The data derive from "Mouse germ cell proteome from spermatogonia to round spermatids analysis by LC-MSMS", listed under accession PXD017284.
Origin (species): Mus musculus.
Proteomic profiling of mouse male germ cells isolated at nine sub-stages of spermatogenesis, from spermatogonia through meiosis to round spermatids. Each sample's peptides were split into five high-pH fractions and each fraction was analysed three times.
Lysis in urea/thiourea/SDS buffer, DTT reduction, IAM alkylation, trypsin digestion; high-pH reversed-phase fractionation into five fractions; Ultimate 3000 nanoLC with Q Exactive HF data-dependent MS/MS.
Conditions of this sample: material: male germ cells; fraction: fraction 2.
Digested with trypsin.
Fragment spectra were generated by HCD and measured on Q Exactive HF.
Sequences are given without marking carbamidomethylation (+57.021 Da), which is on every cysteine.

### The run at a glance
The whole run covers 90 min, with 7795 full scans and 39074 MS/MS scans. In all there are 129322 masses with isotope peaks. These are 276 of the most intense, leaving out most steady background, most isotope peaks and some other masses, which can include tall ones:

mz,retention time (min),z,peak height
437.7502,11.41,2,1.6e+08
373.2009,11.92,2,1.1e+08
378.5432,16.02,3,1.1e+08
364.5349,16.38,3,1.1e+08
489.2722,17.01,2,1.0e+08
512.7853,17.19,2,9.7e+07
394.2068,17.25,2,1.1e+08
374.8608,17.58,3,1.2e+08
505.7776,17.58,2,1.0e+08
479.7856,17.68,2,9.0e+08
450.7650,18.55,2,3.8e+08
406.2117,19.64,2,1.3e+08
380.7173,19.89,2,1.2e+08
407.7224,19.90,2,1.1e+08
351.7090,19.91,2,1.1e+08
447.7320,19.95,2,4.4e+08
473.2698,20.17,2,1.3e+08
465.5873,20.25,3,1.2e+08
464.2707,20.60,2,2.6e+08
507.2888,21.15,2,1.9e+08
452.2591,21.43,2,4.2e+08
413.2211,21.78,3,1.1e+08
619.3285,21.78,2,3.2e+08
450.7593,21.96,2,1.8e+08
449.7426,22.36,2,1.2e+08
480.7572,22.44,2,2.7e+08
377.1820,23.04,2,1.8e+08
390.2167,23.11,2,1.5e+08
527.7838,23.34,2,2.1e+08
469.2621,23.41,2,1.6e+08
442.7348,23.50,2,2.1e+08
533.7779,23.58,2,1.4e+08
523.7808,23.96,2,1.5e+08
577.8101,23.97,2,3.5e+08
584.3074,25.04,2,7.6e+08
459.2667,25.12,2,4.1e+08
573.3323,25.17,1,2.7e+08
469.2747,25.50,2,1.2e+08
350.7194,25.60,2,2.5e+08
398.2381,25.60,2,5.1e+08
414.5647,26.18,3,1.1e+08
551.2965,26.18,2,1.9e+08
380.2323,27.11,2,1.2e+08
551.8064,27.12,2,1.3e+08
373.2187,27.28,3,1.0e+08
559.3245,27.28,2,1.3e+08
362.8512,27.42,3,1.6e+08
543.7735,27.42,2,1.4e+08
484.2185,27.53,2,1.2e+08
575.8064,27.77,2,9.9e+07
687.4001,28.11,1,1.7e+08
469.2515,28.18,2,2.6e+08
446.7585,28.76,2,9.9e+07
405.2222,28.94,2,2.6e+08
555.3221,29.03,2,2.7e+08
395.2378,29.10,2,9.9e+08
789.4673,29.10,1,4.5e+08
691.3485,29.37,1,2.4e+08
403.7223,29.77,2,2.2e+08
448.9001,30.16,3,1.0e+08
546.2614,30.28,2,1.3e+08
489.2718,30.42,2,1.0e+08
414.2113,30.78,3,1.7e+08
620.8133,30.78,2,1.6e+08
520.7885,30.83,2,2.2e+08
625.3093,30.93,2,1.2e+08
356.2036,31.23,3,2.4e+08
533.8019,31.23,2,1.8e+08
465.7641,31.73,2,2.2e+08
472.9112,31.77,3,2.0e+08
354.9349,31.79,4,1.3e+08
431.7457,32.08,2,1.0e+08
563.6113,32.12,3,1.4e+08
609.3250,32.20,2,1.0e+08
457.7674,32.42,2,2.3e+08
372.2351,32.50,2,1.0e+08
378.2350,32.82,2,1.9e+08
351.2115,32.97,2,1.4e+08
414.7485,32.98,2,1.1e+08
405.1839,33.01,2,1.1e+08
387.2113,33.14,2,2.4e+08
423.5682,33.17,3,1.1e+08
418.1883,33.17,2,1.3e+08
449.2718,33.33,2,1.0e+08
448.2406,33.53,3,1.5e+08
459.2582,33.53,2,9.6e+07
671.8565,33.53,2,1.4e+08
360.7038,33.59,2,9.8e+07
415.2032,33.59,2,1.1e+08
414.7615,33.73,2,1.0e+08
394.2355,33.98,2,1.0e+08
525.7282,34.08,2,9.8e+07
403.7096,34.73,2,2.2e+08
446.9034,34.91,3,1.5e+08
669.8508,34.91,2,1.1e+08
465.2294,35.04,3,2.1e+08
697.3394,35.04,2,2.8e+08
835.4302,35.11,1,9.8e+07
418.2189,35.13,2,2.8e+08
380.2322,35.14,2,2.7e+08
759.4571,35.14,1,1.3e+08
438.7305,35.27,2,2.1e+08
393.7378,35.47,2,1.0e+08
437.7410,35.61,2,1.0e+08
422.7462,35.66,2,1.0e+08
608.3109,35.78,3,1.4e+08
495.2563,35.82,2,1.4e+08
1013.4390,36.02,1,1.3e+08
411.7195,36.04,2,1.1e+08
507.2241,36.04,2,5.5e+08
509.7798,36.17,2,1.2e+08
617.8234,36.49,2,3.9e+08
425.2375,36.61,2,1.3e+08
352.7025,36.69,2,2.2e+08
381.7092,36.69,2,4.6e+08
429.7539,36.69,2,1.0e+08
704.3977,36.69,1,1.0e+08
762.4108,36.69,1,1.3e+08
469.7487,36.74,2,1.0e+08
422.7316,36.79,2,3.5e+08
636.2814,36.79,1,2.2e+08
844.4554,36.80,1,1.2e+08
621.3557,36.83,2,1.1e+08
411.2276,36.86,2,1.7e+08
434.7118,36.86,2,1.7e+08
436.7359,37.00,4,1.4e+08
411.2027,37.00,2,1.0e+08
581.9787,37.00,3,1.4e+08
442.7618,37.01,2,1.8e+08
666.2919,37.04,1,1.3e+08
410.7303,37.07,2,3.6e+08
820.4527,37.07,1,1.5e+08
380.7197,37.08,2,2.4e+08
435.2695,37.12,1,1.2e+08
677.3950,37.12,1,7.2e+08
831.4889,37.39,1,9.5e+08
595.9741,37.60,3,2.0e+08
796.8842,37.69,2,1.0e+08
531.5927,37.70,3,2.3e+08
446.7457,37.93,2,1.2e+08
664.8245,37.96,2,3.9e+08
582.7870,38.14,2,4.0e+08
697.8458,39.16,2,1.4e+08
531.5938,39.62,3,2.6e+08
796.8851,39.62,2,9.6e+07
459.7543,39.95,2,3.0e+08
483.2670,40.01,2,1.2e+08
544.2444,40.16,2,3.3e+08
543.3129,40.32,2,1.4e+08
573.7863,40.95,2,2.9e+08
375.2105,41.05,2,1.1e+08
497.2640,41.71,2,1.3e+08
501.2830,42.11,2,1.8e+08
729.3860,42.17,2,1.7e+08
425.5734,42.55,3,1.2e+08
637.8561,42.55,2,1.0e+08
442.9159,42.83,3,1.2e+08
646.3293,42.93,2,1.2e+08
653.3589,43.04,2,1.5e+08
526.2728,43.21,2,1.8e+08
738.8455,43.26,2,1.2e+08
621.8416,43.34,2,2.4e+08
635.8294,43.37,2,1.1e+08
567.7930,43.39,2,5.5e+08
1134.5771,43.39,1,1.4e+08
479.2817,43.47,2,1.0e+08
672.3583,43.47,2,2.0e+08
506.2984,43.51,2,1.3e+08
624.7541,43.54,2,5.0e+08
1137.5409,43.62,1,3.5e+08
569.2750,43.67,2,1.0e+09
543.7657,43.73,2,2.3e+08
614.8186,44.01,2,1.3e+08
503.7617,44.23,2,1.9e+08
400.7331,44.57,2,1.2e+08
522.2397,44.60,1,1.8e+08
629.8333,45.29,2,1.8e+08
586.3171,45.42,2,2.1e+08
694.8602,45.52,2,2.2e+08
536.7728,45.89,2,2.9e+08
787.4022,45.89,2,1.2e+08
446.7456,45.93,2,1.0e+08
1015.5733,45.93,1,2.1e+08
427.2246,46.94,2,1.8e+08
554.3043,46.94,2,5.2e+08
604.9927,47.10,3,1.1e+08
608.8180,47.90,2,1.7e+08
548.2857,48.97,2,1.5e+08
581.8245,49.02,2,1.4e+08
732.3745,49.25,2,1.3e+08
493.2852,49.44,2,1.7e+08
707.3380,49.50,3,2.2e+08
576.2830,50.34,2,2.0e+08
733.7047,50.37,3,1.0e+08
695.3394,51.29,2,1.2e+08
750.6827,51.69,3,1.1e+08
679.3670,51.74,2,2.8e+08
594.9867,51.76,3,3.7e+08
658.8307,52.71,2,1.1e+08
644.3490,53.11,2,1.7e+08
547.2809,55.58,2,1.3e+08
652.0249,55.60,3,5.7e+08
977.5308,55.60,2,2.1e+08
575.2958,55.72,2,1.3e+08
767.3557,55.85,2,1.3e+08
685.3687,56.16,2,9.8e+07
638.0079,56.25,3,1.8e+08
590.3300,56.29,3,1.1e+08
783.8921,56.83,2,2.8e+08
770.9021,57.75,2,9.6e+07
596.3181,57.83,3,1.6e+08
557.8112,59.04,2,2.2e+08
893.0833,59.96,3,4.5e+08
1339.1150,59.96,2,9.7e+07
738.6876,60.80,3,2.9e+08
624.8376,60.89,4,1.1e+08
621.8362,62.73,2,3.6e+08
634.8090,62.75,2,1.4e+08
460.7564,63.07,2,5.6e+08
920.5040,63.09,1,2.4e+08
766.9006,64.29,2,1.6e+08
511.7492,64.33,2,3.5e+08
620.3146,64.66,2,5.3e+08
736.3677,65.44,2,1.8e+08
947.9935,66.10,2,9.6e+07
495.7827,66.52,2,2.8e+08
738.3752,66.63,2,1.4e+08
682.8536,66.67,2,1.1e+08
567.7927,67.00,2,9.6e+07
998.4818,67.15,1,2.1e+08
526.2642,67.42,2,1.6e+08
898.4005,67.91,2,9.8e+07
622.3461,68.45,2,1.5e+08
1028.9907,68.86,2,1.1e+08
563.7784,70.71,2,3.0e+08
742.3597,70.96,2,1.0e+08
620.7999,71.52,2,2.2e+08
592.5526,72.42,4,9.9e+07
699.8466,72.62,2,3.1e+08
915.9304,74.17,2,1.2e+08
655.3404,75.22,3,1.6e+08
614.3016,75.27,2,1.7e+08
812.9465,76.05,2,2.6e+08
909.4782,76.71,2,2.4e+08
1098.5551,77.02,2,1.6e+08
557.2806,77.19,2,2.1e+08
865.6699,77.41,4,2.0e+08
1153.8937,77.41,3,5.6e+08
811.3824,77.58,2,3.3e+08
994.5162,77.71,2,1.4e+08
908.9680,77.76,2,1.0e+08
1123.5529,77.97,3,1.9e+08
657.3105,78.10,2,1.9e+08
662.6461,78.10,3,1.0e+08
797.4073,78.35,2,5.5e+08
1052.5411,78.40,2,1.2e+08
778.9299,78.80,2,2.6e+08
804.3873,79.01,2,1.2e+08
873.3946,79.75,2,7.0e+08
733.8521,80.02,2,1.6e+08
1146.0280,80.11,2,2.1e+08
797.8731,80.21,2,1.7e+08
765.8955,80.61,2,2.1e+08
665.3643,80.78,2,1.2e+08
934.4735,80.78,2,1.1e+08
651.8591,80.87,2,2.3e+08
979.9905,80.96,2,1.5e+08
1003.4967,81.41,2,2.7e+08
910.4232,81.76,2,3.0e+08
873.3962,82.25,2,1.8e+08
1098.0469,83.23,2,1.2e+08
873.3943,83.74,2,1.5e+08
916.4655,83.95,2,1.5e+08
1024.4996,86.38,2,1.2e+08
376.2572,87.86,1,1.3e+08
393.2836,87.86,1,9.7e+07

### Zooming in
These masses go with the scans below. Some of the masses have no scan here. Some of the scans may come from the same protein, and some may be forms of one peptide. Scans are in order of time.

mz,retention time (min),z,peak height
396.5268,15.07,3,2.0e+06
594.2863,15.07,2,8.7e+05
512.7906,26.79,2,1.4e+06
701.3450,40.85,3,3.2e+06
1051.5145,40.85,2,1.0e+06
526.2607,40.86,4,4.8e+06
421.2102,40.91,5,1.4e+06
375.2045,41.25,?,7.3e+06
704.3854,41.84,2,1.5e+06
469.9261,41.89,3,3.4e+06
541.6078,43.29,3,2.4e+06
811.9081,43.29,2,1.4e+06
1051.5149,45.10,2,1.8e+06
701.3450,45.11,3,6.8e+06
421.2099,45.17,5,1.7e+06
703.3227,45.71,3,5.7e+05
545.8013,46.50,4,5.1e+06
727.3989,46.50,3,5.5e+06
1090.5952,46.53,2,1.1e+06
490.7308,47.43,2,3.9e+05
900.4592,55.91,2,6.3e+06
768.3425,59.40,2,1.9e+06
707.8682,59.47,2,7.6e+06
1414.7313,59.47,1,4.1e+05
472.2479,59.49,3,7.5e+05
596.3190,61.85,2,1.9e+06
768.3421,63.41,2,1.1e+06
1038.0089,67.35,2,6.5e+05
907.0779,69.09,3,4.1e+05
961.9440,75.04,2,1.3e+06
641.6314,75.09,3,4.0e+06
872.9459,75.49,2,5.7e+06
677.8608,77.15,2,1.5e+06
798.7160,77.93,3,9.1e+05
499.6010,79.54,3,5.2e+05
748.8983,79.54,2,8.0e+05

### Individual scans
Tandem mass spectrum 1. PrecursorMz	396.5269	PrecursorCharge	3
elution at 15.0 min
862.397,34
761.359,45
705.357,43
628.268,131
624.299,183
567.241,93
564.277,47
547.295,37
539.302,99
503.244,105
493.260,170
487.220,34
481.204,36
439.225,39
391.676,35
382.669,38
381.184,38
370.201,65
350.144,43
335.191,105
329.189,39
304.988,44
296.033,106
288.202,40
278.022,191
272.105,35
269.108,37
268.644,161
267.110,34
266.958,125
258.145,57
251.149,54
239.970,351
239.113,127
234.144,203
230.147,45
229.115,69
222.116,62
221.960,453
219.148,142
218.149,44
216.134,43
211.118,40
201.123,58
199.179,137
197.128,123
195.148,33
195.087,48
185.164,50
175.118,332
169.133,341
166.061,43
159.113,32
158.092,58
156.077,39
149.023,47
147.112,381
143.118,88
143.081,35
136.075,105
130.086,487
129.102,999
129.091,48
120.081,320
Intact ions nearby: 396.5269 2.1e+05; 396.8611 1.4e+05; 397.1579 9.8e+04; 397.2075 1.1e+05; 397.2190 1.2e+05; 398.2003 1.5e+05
Leading candidate: PVETHMSATSK
Posterior probability: 99%
Interpreted peaks: 129.102 = y1-H2O; 130.086 = y1-NH3; 147.112 = y1; 169.133 = a2; 234.144 = y2; 624.299 = y6; 493.260 = y5; 197.128 = b2; 335.191 = y3; 564.277 = b5; 761.359 = y7; 216.134 = y2-H2O; 382.669 = b7-H2O(2+); 381.184 = y7(2+); 391.676 = b7(2+); 862.397 = y8; 487.220 = y9-H2O(2+)

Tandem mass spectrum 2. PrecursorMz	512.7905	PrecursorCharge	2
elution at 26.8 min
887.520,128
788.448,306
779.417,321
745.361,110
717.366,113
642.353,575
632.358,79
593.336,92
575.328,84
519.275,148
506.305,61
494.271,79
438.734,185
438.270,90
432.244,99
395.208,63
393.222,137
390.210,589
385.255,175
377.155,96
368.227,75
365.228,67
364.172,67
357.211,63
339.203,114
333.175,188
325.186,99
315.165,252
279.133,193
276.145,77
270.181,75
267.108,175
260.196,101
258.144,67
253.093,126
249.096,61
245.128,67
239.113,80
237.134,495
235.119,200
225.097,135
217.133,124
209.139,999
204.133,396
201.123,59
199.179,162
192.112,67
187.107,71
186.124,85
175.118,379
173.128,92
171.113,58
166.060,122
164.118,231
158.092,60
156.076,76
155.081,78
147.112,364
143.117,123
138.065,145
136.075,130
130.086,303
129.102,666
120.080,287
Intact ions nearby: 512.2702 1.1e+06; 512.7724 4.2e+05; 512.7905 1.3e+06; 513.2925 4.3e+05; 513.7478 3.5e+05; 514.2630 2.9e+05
Leading candidate: HVGVISVEGK
Posterior probability: 99%
Interpreted peaks: 209.139 = a2; 129.102 = y1-H2O; 237.134 = b2; 204.133 = y2; 147.112 = y1; 788.448 = y8; 130.086 = y1-NH3; 315.165 = y3-H2O; 333.175 = y3; 519.275 = y5; 393.222 = b4; 887.520 = y9; 432.244 = y4; 593.336 = b6; 186.124 = y2-H2O; 575.328 = b6-H2O; 632.358 = y6; 276.145 = b3-H2O; 270.181 = internal GVI; 187.107 = y2-NH3; 365.228 = a4; 357.211 = y7-H2O(2+); 506.305 = b5

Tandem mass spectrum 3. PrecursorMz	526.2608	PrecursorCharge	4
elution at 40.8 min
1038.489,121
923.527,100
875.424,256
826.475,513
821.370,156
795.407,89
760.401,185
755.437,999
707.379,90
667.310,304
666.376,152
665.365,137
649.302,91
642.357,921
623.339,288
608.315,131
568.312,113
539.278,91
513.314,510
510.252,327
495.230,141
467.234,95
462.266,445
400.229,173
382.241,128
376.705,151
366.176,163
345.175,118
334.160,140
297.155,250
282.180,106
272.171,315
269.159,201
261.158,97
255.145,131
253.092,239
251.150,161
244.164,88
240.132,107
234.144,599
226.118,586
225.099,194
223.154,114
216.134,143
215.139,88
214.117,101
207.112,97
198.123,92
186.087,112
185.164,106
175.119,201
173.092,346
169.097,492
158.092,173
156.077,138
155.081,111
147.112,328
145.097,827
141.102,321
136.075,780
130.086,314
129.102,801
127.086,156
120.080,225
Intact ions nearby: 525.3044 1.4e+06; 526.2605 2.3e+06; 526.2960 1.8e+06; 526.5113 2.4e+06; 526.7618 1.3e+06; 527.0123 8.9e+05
Leading candidate: TANKDHLVNAYN(+0.98)HLFESK
Posterior probability: 98%
Interpreted peaks: 145.097 = a2; 129.102 = y1-H2O; 136.075 = imm(Y); 234.144 = y2; 173.092 = b2; 147.112 = y1; 510.252 = y4; 130.086 = y1-NH3; 667.310 = b6; 623.339 = y5; 875.424 = y7; 120.080 = imm(F); 760.401 = y6; 366.176 = internal DHL; 216.134 = y2-H2O; 495.230 = internal NKDH; 334.160 = b6(2+); 1038.489 = y8; 345.175 = y3-H2O; 155.081 = b2-H2O; 649.302 = b6-H2O

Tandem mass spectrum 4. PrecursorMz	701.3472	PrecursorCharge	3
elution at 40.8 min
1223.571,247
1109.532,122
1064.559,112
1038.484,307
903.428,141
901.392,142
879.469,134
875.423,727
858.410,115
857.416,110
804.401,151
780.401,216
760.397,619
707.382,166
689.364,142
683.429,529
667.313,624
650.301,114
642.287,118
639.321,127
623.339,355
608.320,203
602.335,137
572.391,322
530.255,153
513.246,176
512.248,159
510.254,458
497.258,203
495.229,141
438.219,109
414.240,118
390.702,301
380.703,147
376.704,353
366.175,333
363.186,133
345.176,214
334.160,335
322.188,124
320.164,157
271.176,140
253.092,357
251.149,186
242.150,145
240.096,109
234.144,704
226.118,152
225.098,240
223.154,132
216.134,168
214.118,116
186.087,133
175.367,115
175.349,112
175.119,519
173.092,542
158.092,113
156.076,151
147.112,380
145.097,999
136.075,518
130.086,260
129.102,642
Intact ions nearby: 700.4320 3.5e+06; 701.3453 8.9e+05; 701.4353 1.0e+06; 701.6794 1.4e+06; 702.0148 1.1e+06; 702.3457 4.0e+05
Same neutral mass as scan 3, at another charge and at about the same time. The peaks in common include that scan's b6(2+), y1, y2, y4, y5, y6, y7 and y8.
Leading candidate: TANKDHLVNAYN(+0.98)HLFESK
Posterior probability: 99%
Interpreted peaks: 145.097 = a2; 875.423 = y7; 234.144 = y2; 129.102 = y1-H2O; 667.313 = b6; 760.397 = y6; 173.092 = b2; 136.075 = imm(Y); 510.254 = y4; 147.112 = y1; 253.092 = internal DH; 623.339 = y5; 334.160 = b6(2+); 366.175 = internal DHL; 1038.484 = y8; 390.702 = b7(2+); 130.086 = y1-NH3; 1223.571 = y10; 225.098 = internal DH-CO; 780.401 = b7; 345.176 = y3-H2O; 497.258 = b9(2+); 251.149 = internal HL; 513.246 = internal N(+0.98)HLF; 216.134 = y2-H2O; 512.248 = b5-H2O; 530.255 = b5; 380.703 = y6(2+); 495.229 = internal NKDH; 879.469 = b8; 186.087 = internal AN; 363.186 = y3; 223.154 = internal HL-CO; 639.321 = a6; 1109.532 = y9; 214.118 = internal VN; 158.092 = internal AN-CO; 857.416 = y7-H2O; 438.219 = y7(2+)

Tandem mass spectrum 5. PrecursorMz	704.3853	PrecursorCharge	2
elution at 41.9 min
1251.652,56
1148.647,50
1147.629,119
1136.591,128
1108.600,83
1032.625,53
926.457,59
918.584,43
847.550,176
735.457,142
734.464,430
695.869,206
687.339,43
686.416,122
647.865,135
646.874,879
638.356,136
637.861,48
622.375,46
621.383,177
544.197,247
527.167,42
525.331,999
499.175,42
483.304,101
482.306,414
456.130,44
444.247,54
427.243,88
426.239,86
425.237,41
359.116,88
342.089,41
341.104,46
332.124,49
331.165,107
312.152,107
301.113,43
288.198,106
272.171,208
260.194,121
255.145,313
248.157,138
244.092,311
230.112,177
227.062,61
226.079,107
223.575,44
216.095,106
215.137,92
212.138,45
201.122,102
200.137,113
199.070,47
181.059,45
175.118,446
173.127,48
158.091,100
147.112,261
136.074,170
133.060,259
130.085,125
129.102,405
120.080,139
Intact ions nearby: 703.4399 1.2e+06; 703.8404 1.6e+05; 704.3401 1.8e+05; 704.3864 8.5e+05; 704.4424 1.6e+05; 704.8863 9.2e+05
Leading candidate: DQDNAIIRPLPR
Posterior probability: 99%
Interpreted peaks: 525.331 = y9(2+); 646.874 = y11(2+); 175.118 = y1; 734.464 = y6-NH3; 482.306 = y4; 255.145 = y2-NH3; 244.092 = b2; 544.197 = b5; 272.171 = y2; 695.869 = precursor-NH3(2+); 621.383 = y5-NH3; 847.550 = y7-NH3; 638.356 = y11-NH3(2+); 1136.591 = b10; 226.079 = b2-H2O; 216.095 = a2; 158.091 = y1-NH3; 359.116 = b3; 1108.600 = a10; 227.062 = b2-NH3; 926.457 = b8; 1032.625 = y9-NH3; 637.861 = y11-H2O(2+); 341.104 = b3-H2O; 456.130 = b4-NH3; 918.584 = y8-NH3; 301.113 = internal DNA; 527.167 = b5-NH3; 342.089 = b3-NH3

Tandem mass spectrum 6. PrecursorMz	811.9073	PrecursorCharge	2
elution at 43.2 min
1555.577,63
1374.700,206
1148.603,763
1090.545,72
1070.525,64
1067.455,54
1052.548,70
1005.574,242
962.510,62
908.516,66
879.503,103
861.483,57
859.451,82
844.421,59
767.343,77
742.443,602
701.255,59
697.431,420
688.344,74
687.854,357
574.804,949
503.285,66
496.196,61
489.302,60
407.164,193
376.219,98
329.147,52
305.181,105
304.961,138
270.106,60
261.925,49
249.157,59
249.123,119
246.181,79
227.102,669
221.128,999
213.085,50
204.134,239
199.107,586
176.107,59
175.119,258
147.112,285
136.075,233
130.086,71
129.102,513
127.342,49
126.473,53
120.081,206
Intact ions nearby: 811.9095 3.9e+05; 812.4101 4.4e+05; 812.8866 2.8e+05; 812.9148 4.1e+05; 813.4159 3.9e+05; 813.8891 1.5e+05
Leading candidate: TFPEPGDHPGVLATGK
Posterior probability: 99%
Interpreted peaks: 221.128 = a2; 574.804 = y12(2+); 1148.603 = y12; 227.102 = internal PE; 742.443 = y8; 199.107 = internal PE-CO; 129.102 = y1-H2O; 687.854 = y14(2+); 147.112 = y1; 204.134 = y2; 1374.700 = y14; 120.081 = imm(F); 407.164 = internal PGDH; 249.123 = b2; 305.181 = y3; 879.503 = y9; 376.219 = y4; 130.086 = y1-NH3; 489.302 = y5; 270.106 = internal PGD

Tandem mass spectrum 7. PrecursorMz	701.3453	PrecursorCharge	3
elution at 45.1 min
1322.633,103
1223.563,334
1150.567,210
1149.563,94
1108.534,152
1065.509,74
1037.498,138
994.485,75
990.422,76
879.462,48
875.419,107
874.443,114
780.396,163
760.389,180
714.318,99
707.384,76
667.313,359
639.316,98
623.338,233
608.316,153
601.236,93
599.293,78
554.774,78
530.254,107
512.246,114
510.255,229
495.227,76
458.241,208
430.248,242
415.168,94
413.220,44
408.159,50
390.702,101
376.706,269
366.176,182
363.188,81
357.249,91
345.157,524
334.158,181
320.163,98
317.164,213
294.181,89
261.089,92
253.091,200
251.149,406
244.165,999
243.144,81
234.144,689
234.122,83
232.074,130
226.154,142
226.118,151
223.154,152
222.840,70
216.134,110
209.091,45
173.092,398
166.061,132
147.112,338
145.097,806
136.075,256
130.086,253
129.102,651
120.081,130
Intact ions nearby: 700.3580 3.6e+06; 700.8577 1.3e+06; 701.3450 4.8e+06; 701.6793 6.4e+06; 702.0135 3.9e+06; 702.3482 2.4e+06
Same neutral mass as scan 3, at another charge, but 4 min later. A modification may sit on another residue here, which would move the fragments between the two sites. Shared peaks include scan 3's b2, b6, b6(2+), y1, y2, y4, y5 and y6.
Leading candidate: TANKDHLVN(+0.98)AYNHLFESK
Posterior probability: 99%
Interpreted peaks: 145.097 = a2; 234.144 = y2; 129.102 = y1-H2O; 251.149 = internal HL; 173.092 = b2; 667.313 = b6; 147.112 = y1; 1223.563 = y10; 136.075 = imm(Y); 130.086 = y1-NH3; 623.338 = y5; 510.255 = y4; 253.091 = internal DH; 366.176 = internal DHL; 334.158 = b6(2+); 760.389 = y6; 780.396 = b7; 223.154 = internal HL-CO; 1108.534 = y9; 1037.498 = y8; 120.081 = imm(F); 512.246 = b5-H2O; 874.443 = y7; 216.134 = y2-H2O; 530.254 = b5; 1322.633 = y11; 390.702 = b7(2+); 639.316 = a6; 415.168 = internal YNH; 243.144 = internal NK; 363.188 = y3; 554.774 = y9(2+); 495.227 = internal NKDH; 994.485 = b9; 879.462 = b8

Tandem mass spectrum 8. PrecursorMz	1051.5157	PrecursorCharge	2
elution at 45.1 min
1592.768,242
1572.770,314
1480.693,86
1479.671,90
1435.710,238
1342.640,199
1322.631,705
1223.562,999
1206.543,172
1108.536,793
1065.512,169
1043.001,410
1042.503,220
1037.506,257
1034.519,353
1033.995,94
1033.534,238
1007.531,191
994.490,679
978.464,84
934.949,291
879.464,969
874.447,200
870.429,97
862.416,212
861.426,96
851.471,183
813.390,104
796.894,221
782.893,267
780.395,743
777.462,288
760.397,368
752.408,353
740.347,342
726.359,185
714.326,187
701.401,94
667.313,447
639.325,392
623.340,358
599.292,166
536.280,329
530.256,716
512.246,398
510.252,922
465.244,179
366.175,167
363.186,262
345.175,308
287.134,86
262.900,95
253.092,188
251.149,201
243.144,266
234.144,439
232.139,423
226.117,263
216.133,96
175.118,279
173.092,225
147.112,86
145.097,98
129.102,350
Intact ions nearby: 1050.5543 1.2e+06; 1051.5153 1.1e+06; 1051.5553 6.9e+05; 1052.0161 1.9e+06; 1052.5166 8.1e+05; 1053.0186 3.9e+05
The same neutral mass as scan 3, in a different charge state, but 4 min later. A modification may sit on another residue here, which would move the fragments between the two sites. Shared peaks include that scan's b2, b6, y1, y2, y4, y5 and y6.
Leading candidate: TANKDHLVN(+0.98)AYNHLFESK
Posterior probability: 99%
Interpreted peaks: 1223.562 = y10; 879.464 = b8; 510.252 = y4; 1108.536 = y9; 780.395 = b7; 530.256 = b5; 1322.631 = y11; 994.490 = b9; 667.313 = b6; 234.144 = y2; 1043.001 = precursor-NH3(2+); 512.246 = b5-H2O; 760.397 = y6; 623.340 = y5; 129.102 = y1-H2O; 740.347 = b13(2+); 1572.770 = y13; 345.175 = y3-H2O; 934.949 = b16(2+); 243.144 = internal NK; 363.186 = y3; 1037.506 = y8; 1592.768 = b14; 1435.710 = y12; 173.092 = b2; 796.894 = b14(2+); 1042.503 = precursor-H2O(2+); 251.149 = internal HL; 874.447 = y7; 1342.640 = b12; 253.092 = internal DH; 851.471 = a8; 465.244 = internal DHLV; 1206.543 = y10-NH3; 1065.512 = b10; 366.175 = internal DHL; 145.097 = a2; 870.429 = b15(2+); 216.133 = y2-H2O; 861.426 = b15-H2O(2+); 1479.671 = b13; 287.134 = b3; 147.112 = y1; 978.464 = b17(2+)

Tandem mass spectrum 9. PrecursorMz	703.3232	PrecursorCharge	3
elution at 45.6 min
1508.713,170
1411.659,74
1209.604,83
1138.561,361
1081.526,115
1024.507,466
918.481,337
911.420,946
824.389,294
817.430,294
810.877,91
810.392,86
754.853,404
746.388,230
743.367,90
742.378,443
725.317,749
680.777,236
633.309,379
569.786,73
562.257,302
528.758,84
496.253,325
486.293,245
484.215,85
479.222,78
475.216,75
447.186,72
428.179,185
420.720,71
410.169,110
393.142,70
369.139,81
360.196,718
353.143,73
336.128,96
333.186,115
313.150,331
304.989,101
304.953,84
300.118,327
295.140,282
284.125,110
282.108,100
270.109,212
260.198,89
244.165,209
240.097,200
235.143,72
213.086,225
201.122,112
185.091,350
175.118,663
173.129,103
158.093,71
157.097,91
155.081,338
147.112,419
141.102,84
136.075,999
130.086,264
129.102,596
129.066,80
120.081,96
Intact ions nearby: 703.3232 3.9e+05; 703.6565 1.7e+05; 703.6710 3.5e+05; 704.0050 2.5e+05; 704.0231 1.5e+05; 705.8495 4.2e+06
Leading candidate: ATDPSQPDSAGYTALHYASR
Posterior probability: 99%
Interpreted peaks: 136.075 = imm(Y); 175.118 = y1; 754.853 = y14(2+); 633.309 = y5; 1138.561 = y10; 155.081 = b2-H2O; 918.481 = y8; 313.150 = internal PSQ; 300.118 = internal DPS; 496.253 = y4; 817.430 = y7; 295.140 = internal PSQ-H2O; 746.388 = y6; 270.109 = b3-H2O; 428.179 = internal DPSQ; 1508.713 = y14; 333.186 = y3; 1081.526 = y9; 282.108 = internal DPS-H2O; 810.392 = y15-NH3(2+); 1209.604 = y11; 479.222 = y4-NH3; 1411.659 = y13; 569.786 = y10(2+); 158.093 = y1-NH3
Likely also present: ESHGKPGEYVLSVYSDGQR (3+), giving 360.196 = y3; 562.257 = y5; 725.317 = y6; 824.389 = y7; 911.420 = y8; 1024.507 = y9

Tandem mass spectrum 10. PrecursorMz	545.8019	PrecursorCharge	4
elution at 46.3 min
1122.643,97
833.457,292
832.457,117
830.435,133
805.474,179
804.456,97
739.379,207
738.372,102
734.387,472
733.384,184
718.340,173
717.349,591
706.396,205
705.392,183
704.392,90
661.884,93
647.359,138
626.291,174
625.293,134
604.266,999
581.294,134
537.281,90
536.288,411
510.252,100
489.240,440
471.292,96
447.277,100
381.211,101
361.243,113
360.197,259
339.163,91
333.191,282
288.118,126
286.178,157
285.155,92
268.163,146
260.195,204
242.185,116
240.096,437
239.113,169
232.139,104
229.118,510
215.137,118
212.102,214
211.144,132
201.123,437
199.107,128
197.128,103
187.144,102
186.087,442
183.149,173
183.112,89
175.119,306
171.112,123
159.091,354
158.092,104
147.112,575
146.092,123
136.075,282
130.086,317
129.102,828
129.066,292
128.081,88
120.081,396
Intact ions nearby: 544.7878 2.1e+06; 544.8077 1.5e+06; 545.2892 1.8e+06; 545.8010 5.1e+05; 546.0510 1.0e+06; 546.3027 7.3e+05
Leading candidate: VELKDQTKPTPLILDEQGR
Posterior probability: 90%
Interpreted peaks: 604.266 = y5; 717.349 = y6; 229.118 = b2; 489.240 = y4; 201.123 = a2; 175.119 = y1; 360.197 = y3; 830.435 = y7; 158.092 = y1-NH3; 232.139 = y2

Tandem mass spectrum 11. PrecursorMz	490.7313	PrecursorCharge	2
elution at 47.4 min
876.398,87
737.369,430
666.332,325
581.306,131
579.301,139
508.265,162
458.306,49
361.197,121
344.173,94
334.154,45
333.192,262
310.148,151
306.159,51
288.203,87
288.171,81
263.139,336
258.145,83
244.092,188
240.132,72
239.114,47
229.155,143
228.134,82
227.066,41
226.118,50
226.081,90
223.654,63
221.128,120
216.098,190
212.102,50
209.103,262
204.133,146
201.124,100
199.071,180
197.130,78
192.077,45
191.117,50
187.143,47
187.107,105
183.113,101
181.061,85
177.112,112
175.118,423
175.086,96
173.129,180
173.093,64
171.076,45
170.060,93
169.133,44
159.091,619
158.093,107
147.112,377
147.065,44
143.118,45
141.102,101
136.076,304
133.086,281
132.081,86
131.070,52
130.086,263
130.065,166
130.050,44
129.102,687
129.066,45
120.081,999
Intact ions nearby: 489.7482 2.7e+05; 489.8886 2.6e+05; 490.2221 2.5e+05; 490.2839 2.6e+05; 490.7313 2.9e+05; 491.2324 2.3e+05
Leading candidate: NEASAFWR
Posterior probability: 99%
Interpreted peaks: 120.081 = imm(F); 159.091 = imm(W); 737.369 = y6; 175.118 = y1; 666.332 = y5; 216.098 = a2; 244.092 = b2; 508.265 = y3; 579.301 = y4; 361.197 = y2; 158.093 = y1-NH3; 344.173 = y2-NH3; 226.081 = b2-H2O; 227.066 = b2-NH3

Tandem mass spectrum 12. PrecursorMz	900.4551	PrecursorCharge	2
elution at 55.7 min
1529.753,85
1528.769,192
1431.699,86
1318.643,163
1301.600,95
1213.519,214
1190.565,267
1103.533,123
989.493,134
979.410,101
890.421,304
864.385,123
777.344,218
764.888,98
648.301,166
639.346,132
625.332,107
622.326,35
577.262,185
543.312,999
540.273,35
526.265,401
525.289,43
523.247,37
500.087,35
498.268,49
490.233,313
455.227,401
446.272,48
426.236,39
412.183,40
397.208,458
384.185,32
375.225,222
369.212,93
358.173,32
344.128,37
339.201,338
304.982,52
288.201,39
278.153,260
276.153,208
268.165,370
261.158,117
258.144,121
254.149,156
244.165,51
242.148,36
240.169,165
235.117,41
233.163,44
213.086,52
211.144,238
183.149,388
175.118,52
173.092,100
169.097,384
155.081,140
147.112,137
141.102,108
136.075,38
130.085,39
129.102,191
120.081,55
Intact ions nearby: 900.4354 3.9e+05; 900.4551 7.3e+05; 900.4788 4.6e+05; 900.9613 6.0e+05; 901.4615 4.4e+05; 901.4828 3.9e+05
Leading candidate: ATVPLQSNVIEASPDMK
Posterior probability: 90%
Interpreted peaks: 339.201 = internal PLQ; 490.233 = y4; 890.421 = y8; 1190.565 = y11; 278.153 = y2; 777.344 = y7; 1528.769 = y14; 129.102 = y1-H2O; 577.262 = y5; 648.301 = y6; 1318.643 = y12; 254.149 = b3-H2O; 155.081 = b2-H2O; 147.112 = y1; 989.493 = y9; 639.346 = internal PLQSNV; 1103.533 = y10; 173.092 = b2; 764.888 = y14(2+); 1301.600 = y12-NH3; 369.212 = b4; 1431.699 = y13; 244.165 = a3; 426.236 = internal PLQS; 130.085 = y1-NH3; 344.128 = internal PDM; 540.273 = internal PLQSN

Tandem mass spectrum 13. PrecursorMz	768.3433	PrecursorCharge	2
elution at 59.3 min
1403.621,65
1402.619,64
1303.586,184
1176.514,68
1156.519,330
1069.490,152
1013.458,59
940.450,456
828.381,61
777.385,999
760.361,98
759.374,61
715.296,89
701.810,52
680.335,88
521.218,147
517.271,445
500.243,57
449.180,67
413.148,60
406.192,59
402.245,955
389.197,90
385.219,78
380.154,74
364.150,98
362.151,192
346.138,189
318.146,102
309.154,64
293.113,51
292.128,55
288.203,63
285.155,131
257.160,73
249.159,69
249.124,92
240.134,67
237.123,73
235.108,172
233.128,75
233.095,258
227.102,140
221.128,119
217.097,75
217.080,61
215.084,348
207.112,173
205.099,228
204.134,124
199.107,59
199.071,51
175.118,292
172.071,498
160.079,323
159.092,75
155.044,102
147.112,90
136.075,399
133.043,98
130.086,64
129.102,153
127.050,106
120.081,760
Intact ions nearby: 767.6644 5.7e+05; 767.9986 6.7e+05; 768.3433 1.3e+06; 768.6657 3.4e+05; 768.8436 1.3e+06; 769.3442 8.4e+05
Leading candidate: MTFSEYPYN(+0.98)NLR
Posterior probability: 98%
Interpreted peaks: 777.385 = y6; 402.245 = y3; 120.081 = imm(F); 940.450 = y7; 517.271 = y4; 136.075 = imm(Y); 215.084 = b2-H2O; 1156.519 = y9; 175.118 = y1; 233.095 = b2; 205.099 = a2; 362.151 = b3-H2O; 346.138 = internal FSE-H2O; 1303.586 = y10; 207.112 = internal FS-CO; 235.108 = internal FS; 1069.490 = y8; 221.128 = internal TF-CO; 760.361 = y6-NH3; 364.150 = internal FSE; 249.124 = internal TF; 389.197 = y6(2+); 680.335 = y5; 385.219 = y3-NH3; 217.097 = internal FS-H2O; 449.180 = b4-H2O; 288.203 = y2; 217.080 = internal SE; 500.243 = y4-NH3; 199.071 = internal SE-H2O; 293.113 = internal EY

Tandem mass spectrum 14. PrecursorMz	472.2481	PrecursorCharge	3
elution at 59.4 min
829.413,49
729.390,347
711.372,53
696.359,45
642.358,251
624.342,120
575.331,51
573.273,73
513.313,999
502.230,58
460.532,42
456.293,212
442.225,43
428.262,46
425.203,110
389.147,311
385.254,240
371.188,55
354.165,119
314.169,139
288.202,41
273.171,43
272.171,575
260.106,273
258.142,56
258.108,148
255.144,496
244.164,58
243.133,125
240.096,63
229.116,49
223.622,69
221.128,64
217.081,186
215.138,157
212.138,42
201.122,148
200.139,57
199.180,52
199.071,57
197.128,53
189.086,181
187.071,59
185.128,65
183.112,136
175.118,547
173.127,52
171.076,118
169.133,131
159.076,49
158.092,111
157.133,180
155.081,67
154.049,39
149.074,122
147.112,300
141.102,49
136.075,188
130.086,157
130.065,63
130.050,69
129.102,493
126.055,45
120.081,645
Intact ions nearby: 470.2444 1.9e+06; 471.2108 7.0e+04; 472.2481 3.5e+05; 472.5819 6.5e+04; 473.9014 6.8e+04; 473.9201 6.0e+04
Leading candidate: MQELALSEGALPR
Posterior probability: 99%
Interpreted peaks: 513.313 = y5; 272.171 = y2; 175.118 = y1; 255.144 = y2-NH3; 729.390 = y7; 389.147 = b3; 260.106 = b2; 642.358 = y6; 385.254 = y3; 456.293 = y4; 217.081 = internal SE; 189.086 = internal SE-CO; 157.133 = internal LA-CO; 215.138 = internal EL-CO; 201.122 = internal LS; 258.108 = internal QE; 314.169 = internal ELA; 183.112 = internal LS-H2O; 243.133 = internal EL; 624.342 = y6-H2O; 158.092 = y1-NH3; 573.273 = b5; 185.128 = internal LA; 240.096 = internal QE-H2O; 187.071 = internal EG; 502.230 = b4; 199.071 = internal SE-H2O; 711.372 = y7-H2O; 173.127 = internal LS-CO; 159.076 = internal EG-CO; 442.225 = internal QELA

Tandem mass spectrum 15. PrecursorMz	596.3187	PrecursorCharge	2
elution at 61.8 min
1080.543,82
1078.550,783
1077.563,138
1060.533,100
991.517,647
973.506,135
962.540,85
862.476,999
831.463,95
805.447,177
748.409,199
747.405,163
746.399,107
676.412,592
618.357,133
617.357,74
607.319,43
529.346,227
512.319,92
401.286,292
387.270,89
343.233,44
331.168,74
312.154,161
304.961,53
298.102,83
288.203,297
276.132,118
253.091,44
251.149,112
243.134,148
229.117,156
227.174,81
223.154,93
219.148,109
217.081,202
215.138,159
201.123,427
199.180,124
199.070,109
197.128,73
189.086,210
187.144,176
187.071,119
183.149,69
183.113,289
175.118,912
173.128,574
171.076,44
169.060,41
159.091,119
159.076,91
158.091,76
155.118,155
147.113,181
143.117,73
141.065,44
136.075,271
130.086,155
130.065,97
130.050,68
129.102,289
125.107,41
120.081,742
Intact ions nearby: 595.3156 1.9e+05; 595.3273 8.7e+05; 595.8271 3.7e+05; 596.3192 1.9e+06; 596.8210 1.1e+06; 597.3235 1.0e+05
Leading candidate: LSEGEFQLIR
Posterior probability: 99%
Interpreted peaks: 862.476 = y7; 175.118 = y1; 1078.550 = y9; 120.081 = imm(F); 991.517 = y8; 676.412 = y5; 173.128 = a2; 201.123 = b2; 288.203 = y2; 401.286 = y3; 183.113 = b2-H2O; 529.346 = y4; 189.086 = internal SE-CO; 217.081 = internal SE; 805.447 = y6; 312.154 = b3-H2O; 973.506 = y8-H2O; 199.180 = internal LI-CO; 187.071 = internal EG; 276.132 = internal FQ; 199.070 = internal SE-H2O; 1060.533 = y9-H2O; 512.319 = y4-NH3; 159.076 = internal EG-CO; 227.174 = internal LI; 158.091 = y1-NH3; 169.060 = internal EG-H2O

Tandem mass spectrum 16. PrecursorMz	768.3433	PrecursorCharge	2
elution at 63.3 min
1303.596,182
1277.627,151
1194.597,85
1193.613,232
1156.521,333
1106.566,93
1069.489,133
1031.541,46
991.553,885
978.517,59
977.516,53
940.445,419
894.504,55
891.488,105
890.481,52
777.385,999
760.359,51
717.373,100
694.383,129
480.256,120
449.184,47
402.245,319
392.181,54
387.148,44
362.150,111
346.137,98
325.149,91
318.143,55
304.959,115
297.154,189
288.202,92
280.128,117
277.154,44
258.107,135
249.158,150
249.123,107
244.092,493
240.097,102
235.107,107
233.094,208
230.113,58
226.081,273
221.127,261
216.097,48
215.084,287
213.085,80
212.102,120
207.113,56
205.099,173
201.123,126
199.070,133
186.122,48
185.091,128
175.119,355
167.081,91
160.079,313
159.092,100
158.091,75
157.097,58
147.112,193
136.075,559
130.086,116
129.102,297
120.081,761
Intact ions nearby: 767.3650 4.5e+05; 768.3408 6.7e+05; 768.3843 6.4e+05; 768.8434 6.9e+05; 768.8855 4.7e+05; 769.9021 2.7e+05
The same precursor as scan 13, but 4 min later. The peaks in common include scan 13's y1, y2, y3, y6, y7, y8, y9 and y10.
Leading candidate: MTFSEYPYN(+0.98)NLR
Posterior probability: 95%
Interpreted peaks: 777.385 = y6; 120.081 = imm(F); 136.075 = imm(Y); 940.445 = y7; 175.119 = y1; 1156.521 = y9; 402.245 = y3; 215.084 = b2-H2O; 221.127 = internal TF-CO; 233.094 = b2; 1303.596 = y10; 205.099 = a2; 1069.489 = y8; 362.150 = b3-H2O; 249.123 = internal TF; 235.107 = internal FS; 288.202 = y2; 158.091 = y1-NH3; 207.113 = internal FS-CO; 760.359 = y6-NH3; 449.184 = b4-H2O

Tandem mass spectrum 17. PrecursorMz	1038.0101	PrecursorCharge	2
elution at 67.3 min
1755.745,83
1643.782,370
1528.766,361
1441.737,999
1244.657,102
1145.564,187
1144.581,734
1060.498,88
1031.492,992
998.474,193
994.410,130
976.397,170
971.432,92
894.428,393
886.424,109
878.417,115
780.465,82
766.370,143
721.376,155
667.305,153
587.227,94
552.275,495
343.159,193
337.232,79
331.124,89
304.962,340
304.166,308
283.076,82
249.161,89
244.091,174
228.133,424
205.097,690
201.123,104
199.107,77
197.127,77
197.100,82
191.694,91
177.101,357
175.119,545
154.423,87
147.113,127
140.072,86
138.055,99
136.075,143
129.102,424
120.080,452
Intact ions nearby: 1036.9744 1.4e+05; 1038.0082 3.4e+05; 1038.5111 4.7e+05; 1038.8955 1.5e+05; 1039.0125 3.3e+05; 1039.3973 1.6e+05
Leading candidate: GFVQDSPTVIHQVDETFR
Posterior probability: 99%
Interpreted peaks: 1441.737 = y12; 1031.492 = y8; 1144.581 = y9; 205.097 = b2; 175.119 = y1; 552.275 = y4; 120.080 = imm(F); 228.133 = internal VQ; 894.428 = y7; 1643.782 = y14; 1528.766 = y13; 177.101 = a2; 304.166 = b3; 343.159 = internal VQD; 244.091 = internal QD; 721.376 = y12(2+); 667.305 = y5; 766.370 = y6; 886.424 = y15(2+); 201.123 = internal TV; 331.124 = internal QDS; 199.107 = internal PT

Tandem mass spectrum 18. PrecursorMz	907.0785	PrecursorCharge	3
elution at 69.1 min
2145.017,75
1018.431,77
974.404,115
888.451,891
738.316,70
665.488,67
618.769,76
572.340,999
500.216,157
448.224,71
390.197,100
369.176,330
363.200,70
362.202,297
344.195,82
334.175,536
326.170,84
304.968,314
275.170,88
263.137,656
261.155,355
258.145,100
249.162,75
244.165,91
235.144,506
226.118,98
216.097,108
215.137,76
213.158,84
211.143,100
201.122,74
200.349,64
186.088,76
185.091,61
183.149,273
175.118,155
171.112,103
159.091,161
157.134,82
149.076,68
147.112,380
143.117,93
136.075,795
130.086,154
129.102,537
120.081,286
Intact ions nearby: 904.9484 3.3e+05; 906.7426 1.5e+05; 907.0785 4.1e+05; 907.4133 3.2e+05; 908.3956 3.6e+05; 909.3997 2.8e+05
Leading candidate: VYAVGGHDGNEHLGSMEMFDPLTNK as its M+1 isotope
Posterior probability: 90%
Interpreted peaks: 572.340 = y5; 136.075 = imm(Y); 263.137 = b2; 129.102 = y1-H2O; 334.175 = b3; 235.144 = a2; 147.112 = y1; 261.155 = y2; 362.202 = y3; 120.081 = imm(F); 183.149 = internal PL-CO; 130.086 = y1-NH3; 216.097 = internal TN; 171.112 = internal AV; 258.145 = internal LGS; 211.143 = internal PL; 143.117 = internal AV-CO; 326.170 = internal DPL; 344.195 = y3-H2O; 618.769 = b12(2+); 215.137 = internal LT

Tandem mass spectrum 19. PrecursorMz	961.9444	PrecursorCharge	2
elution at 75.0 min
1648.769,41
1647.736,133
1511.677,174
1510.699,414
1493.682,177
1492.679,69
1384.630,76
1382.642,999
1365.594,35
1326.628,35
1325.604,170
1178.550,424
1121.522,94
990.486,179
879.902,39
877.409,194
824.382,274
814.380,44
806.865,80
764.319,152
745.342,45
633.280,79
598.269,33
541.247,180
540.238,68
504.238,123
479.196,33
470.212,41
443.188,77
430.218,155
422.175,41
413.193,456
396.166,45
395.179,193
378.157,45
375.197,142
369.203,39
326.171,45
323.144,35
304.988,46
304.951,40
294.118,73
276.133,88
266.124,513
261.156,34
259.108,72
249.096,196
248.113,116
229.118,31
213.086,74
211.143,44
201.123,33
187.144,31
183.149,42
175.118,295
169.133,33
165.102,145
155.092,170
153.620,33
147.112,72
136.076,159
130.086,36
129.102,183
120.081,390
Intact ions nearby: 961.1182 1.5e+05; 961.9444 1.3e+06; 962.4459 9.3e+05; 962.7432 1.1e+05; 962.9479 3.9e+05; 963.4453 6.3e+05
Leading candidate: FQHQGFGMLLMEEAER
Posterior probability: 99%
Interpreted peaks: 1382.642 = y12; 266.124 = internal QH; 413.193 = b3; 1178.550 = y10; 1510.699 = y13; 120.081 = imm(F); 175.118 = y1; 824.382 = y14(2+); 877.409 = y7; 395.179 = b3-H2O; 541.247 = b4; 990.486 = y8; 1493.682 = y13-NH3; 1325.604 = y11; 764.319 = y6; 375.197 = y3; 1647.736 = y14; 504.238 = y4; 1121.522 = y9; 276.133 = b2; 633.280 = y5; 259.108 = b2-NH3; 1492.679 = y13-H2O; 396.166 = b3-NH3; 745.342 = b6; 470.212 = internal HQGF; 879.902 = y15-NH3(2+); 1365.594 = y12-NH3; 323.144 = internal HQG; 598.269 = b5

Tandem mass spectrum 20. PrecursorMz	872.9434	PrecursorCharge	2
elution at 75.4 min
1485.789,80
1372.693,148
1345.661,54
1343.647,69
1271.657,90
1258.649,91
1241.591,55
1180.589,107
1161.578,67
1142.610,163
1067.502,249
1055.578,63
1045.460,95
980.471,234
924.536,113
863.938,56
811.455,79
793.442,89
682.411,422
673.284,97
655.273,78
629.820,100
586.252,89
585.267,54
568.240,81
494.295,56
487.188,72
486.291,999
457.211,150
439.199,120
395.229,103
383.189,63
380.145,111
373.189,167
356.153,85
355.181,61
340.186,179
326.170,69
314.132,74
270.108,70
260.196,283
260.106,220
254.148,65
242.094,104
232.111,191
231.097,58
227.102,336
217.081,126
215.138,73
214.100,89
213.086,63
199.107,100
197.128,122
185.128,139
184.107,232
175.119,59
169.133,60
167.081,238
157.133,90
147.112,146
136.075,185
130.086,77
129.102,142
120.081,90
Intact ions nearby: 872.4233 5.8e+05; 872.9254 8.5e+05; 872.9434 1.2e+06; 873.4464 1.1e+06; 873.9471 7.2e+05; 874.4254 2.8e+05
Leading candidate: QMLTESMLEPVPELK
Posterior probability: 99%
Interpreted peaks: 486.291 = y4; 682.411 = y6; 227.102 = internal EP; 260.196 = y2; 260.106 = b2; 232.111 = a2; 340.186 = internal LEP; 373.189 = b3; 1142.610 = y10; 457.211 = b4-NH3; 1372.693 = y12; 147.112 = y1; 129.102 = y1-H2O; 217.081 = internal ES; 197.128 = internal PV; 924.536 = y8; 242.094 = b2-H2O; 199.107 = internal EP-CO; 673.284 = b6-NH3; 1045.460 = b9-H2O; 1271.657 = y11; 586.252 = b5-NH3; 793.442 = y7-H2O; 1485.789 = y13; 811.455 = y7; 130.086 = y1-NH3; 215.138 = internal LT; 326.170 = internal EPV; 1055.578 = y9; 213.086 = internal TE-H2O; 355.181 = b3-H2O; 169.133 = internal PV-CO; 231.097 = internal TE; 863.938 = precursor-H2O(2+); 1241.591 = b11-H2O; 585.267 = b5-H2O

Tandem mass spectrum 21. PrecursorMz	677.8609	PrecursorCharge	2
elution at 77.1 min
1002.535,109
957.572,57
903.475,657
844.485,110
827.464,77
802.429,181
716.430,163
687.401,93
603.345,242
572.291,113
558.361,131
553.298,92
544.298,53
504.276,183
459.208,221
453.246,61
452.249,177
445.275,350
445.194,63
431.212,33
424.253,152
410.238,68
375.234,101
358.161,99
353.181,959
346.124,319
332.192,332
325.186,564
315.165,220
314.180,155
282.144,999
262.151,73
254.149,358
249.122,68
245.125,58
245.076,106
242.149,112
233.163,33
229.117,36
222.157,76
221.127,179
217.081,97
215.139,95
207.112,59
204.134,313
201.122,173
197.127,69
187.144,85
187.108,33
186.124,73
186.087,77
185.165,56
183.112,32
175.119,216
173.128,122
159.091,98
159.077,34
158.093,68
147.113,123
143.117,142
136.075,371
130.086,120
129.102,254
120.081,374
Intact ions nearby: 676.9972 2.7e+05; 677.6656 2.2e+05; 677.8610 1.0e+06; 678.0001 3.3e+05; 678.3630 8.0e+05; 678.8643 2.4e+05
Leading candidate: (-17.03)-QGLAVTDEILQGK
Posterior probability: 99%
Interpreted peaks: 282.144 = b3; 353.181 = b4; 903.475 = y8; 325.186 = a4; 254.149 = a3; 445.275 = y4; 332.192 = y3; 346.124 = internal TDE; 204.134 = y2; 129.102 = y1-H2O; 459.208 = internal TDEI; 315.165 = y3-NH3; 802.429 = y7; 452.249 = b5; 201.122 = internal VT; 314.180 = y3-H2O; 424.253 = a5; 558.361 = y5; 147.113 = y1; 173.128 = internal VT-CO; 130.086 = y1-NH3; 242.149 = internal LQ; 1002.535 = y9; 245.076 = internal DE; 358.161 = internal DEI; 217.081 = internal TD; 687.401 = y6; 553.298 = b6; 186.087 = internal QG; 186.124 = y2-H2O; 158.093 = internal QG-CO; 445.194 = internal VTDE; 187.108 = y2-NH3; 183.112 = internal VT-H2O

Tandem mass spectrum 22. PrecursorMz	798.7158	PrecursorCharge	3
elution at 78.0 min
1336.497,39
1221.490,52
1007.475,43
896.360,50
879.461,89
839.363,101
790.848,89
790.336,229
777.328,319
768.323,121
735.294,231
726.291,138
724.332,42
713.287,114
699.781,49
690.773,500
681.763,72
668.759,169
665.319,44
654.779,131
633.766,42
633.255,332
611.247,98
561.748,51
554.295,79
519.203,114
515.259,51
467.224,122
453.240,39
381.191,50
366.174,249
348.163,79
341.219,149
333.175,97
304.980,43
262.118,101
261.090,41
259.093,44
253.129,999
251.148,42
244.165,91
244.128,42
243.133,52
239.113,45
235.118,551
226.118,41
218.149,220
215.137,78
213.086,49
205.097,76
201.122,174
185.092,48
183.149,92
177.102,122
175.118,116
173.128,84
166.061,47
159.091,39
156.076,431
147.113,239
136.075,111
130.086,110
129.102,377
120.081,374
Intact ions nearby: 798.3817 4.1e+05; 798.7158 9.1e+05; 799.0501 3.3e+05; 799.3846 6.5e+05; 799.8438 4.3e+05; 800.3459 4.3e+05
Leading candidate: DLHTWADKLEMEEIQTSLPH as its M+1 isotope
Posterior probability: 90%
Interpreted peaks: 253.129 = y2; 235.118 = y2-H2O; 156.076 = y1; 366.174 = b3; 201.122 = a2; 467.224 = b4; 839.363 = b7; 790.848 = b13-H2O(2+); 348.163 = b3-H2O; 554.295 = y5; 665.319 = y6-NH3; 724.332 = b6; 453.240 = y4; 159.091 = imm(W)

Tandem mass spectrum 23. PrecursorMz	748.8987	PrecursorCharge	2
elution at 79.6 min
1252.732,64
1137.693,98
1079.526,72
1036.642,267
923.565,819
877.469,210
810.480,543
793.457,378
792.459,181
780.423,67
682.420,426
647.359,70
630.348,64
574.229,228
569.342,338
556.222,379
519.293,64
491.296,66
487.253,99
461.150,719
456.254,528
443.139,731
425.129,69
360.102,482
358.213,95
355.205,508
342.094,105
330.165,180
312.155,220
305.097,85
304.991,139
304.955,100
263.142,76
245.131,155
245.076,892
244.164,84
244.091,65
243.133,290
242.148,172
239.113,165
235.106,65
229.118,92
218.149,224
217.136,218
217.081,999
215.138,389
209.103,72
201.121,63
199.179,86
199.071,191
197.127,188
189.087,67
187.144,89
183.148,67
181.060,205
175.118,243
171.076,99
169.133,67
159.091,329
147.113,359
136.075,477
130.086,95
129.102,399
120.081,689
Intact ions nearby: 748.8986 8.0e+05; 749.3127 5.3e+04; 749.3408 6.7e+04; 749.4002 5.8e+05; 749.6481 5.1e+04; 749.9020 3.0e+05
Leading candidate: DEDTLIQLLTHAK
Posterior probability: 99%
Interpreted peaks: 217.081 = a2; 245.076 = b2; 923.565 = y8; 443.139 = b4-H2O; 461.150 = b4; 810.480 = y7; 456.254 = y4; 355.205 = y3; 360.102 = b3; 682.420 = y6; 129.102 = y1-H2O; 215.138 = internal TL; 556.222 = b5-H2O; 793.457 = y7-NH3; 147.113 = y1; 569.342 = y5; 1036.642 = y9; 574.229 = b5; 218.149 = y2; 312.155 = internal DTL-H2O; 197.127 = internal TL-H2O; 330.165 = internal DTL; 242.148 = internal IQ; 239.113 = internal TH; 342.094 = b3-H2O; 1137.693 = y10; 130.086 = y1-NH3; 187.144 = internal TL-CO; 209.103 = internal HA; 1252.732 = y11; 201.121 = y2-NH3

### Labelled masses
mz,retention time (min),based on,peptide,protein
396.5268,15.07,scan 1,PVETHMSATSK,Oscp1
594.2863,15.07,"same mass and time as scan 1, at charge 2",PVETHMSATSK,Oscp1
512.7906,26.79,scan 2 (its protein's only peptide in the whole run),HVGVISVEGK,Klhl8 (rests on one peptide)
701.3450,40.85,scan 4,TANKDHLVNAYN(+0.98)HLFESK,Fkbp3
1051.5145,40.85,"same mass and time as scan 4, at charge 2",TANKDHLVNAYN(+0.98)HLFESK,Fkbp3
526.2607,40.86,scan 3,TANKDHLVNAYN(+0.98)HLFESK,Fkbp3
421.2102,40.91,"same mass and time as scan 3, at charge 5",TANKDHLVNAYN(+0.98)HLFESK,Fkbp3
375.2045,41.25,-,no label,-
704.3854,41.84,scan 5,DQDNAIIRPLPR,Dnajc13
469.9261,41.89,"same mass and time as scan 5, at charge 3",DQDNAIIRPLPR,Dnajc13
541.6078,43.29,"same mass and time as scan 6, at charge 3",TFPEPGDHPGVLATGK,Uck1
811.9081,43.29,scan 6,TFPEPGDHPGVLATGK,Uck1
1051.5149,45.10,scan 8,TANKDHLVN(+0.98)AYNHLFESK,Fkbp3
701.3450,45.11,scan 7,TANKDHLVN(+0.98)AYNHLFESK,Fkbp3
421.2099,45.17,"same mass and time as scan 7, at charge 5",TANKDHLVN(+0.98)AYNHLFESK,Fkbp3
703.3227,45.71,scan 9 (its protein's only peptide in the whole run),ATDPSQPDSAGYTALHYASR,Ankrd39 (rests on one peptide)
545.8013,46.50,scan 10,VELKDQTKPTPLILDEQGR,Prpf3
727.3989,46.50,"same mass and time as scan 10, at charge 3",VELKDQTKPTPLILDEQGR,Prpf3
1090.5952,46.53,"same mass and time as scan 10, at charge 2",VELKDQTKPTPLILDEQGR,Prpf3
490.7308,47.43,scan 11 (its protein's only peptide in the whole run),NEASAFWR,Fancg (rests on one peptide)
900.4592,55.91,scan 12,ATVPLQSNVIEASPDMK,Dnajc13
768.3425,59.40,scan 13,MTFSEYPYN(+0.98)NLR,Cdk11b
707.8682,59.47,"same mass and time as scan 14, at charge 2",MQELALSEGALPR,Dnajc13
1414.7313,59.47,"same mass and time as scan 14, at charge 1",MQELALSEGALPR,Dnajc13
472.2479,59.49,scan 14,MQELALSEGALPR,Dnajc13
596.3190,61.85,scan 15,LSEGEFQLIR,Oscp1
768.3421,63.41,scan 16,MTFSEYPYN(+0.98)NLR,Cdk11b
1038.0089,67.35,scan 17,GFVQDSPTVIHQVDETFR,Oscp1
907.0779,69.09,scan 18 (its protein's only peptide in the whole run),VYAVGGHDGNEHLGSMEMFDPLTNK as its M+1 isotope,Klhl8 (rests on one peptide)
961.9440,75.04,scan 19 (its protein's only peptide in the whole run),FQHQGFGMLLMEEAER,Elp3 (rests on one peptide)
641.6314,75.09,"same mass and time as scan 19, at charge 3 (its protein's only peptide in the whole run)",FQHQGFGMLLMEEAER,Elp3 (rests on one peptide)
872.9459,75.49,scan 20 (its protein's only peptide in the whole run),QMLTESMLEPVPELK,Ube4b (rests on one peptide)
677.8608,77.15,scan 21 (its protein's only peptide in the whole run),(-17.03)-QGLAVTDEILQGK,Papolg (rests on one peptide)
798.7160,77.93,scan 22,DLHTWADKLEMEEIQTSLPH as its M+1 isotope,Msh3
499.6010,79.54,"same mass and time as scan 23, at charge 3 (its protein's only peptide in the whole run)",DEDTLIQLLTHAK,Ptrh2 (rests on one peptide)
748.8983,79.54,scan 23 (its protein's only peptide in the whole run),DEDTLIQLLTHAK,Ptrh2 (rests on one peptide)

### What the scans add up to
- Scans 1, 15 and 17: 3 peptides of Protein OSCP1 (Oscp1, Q8BHW2). These scans cover residues 124-141, 150-159 and 256-266 of its 379 residues.
- Scans 2 and 18: 2 peptides of Kelch-like protein 8 (Klhl8, P59280). These scans cover residues 367-401 of its 629 residues.
- Scans 5, 12 and 14: 3 peptides of DnaJ heat shock protein family (Hsp40) member C13 (Dnajc13, D4AFX7). These scans cover residues 600-612, 958-974 and 1067-1078 of its 2248 residues.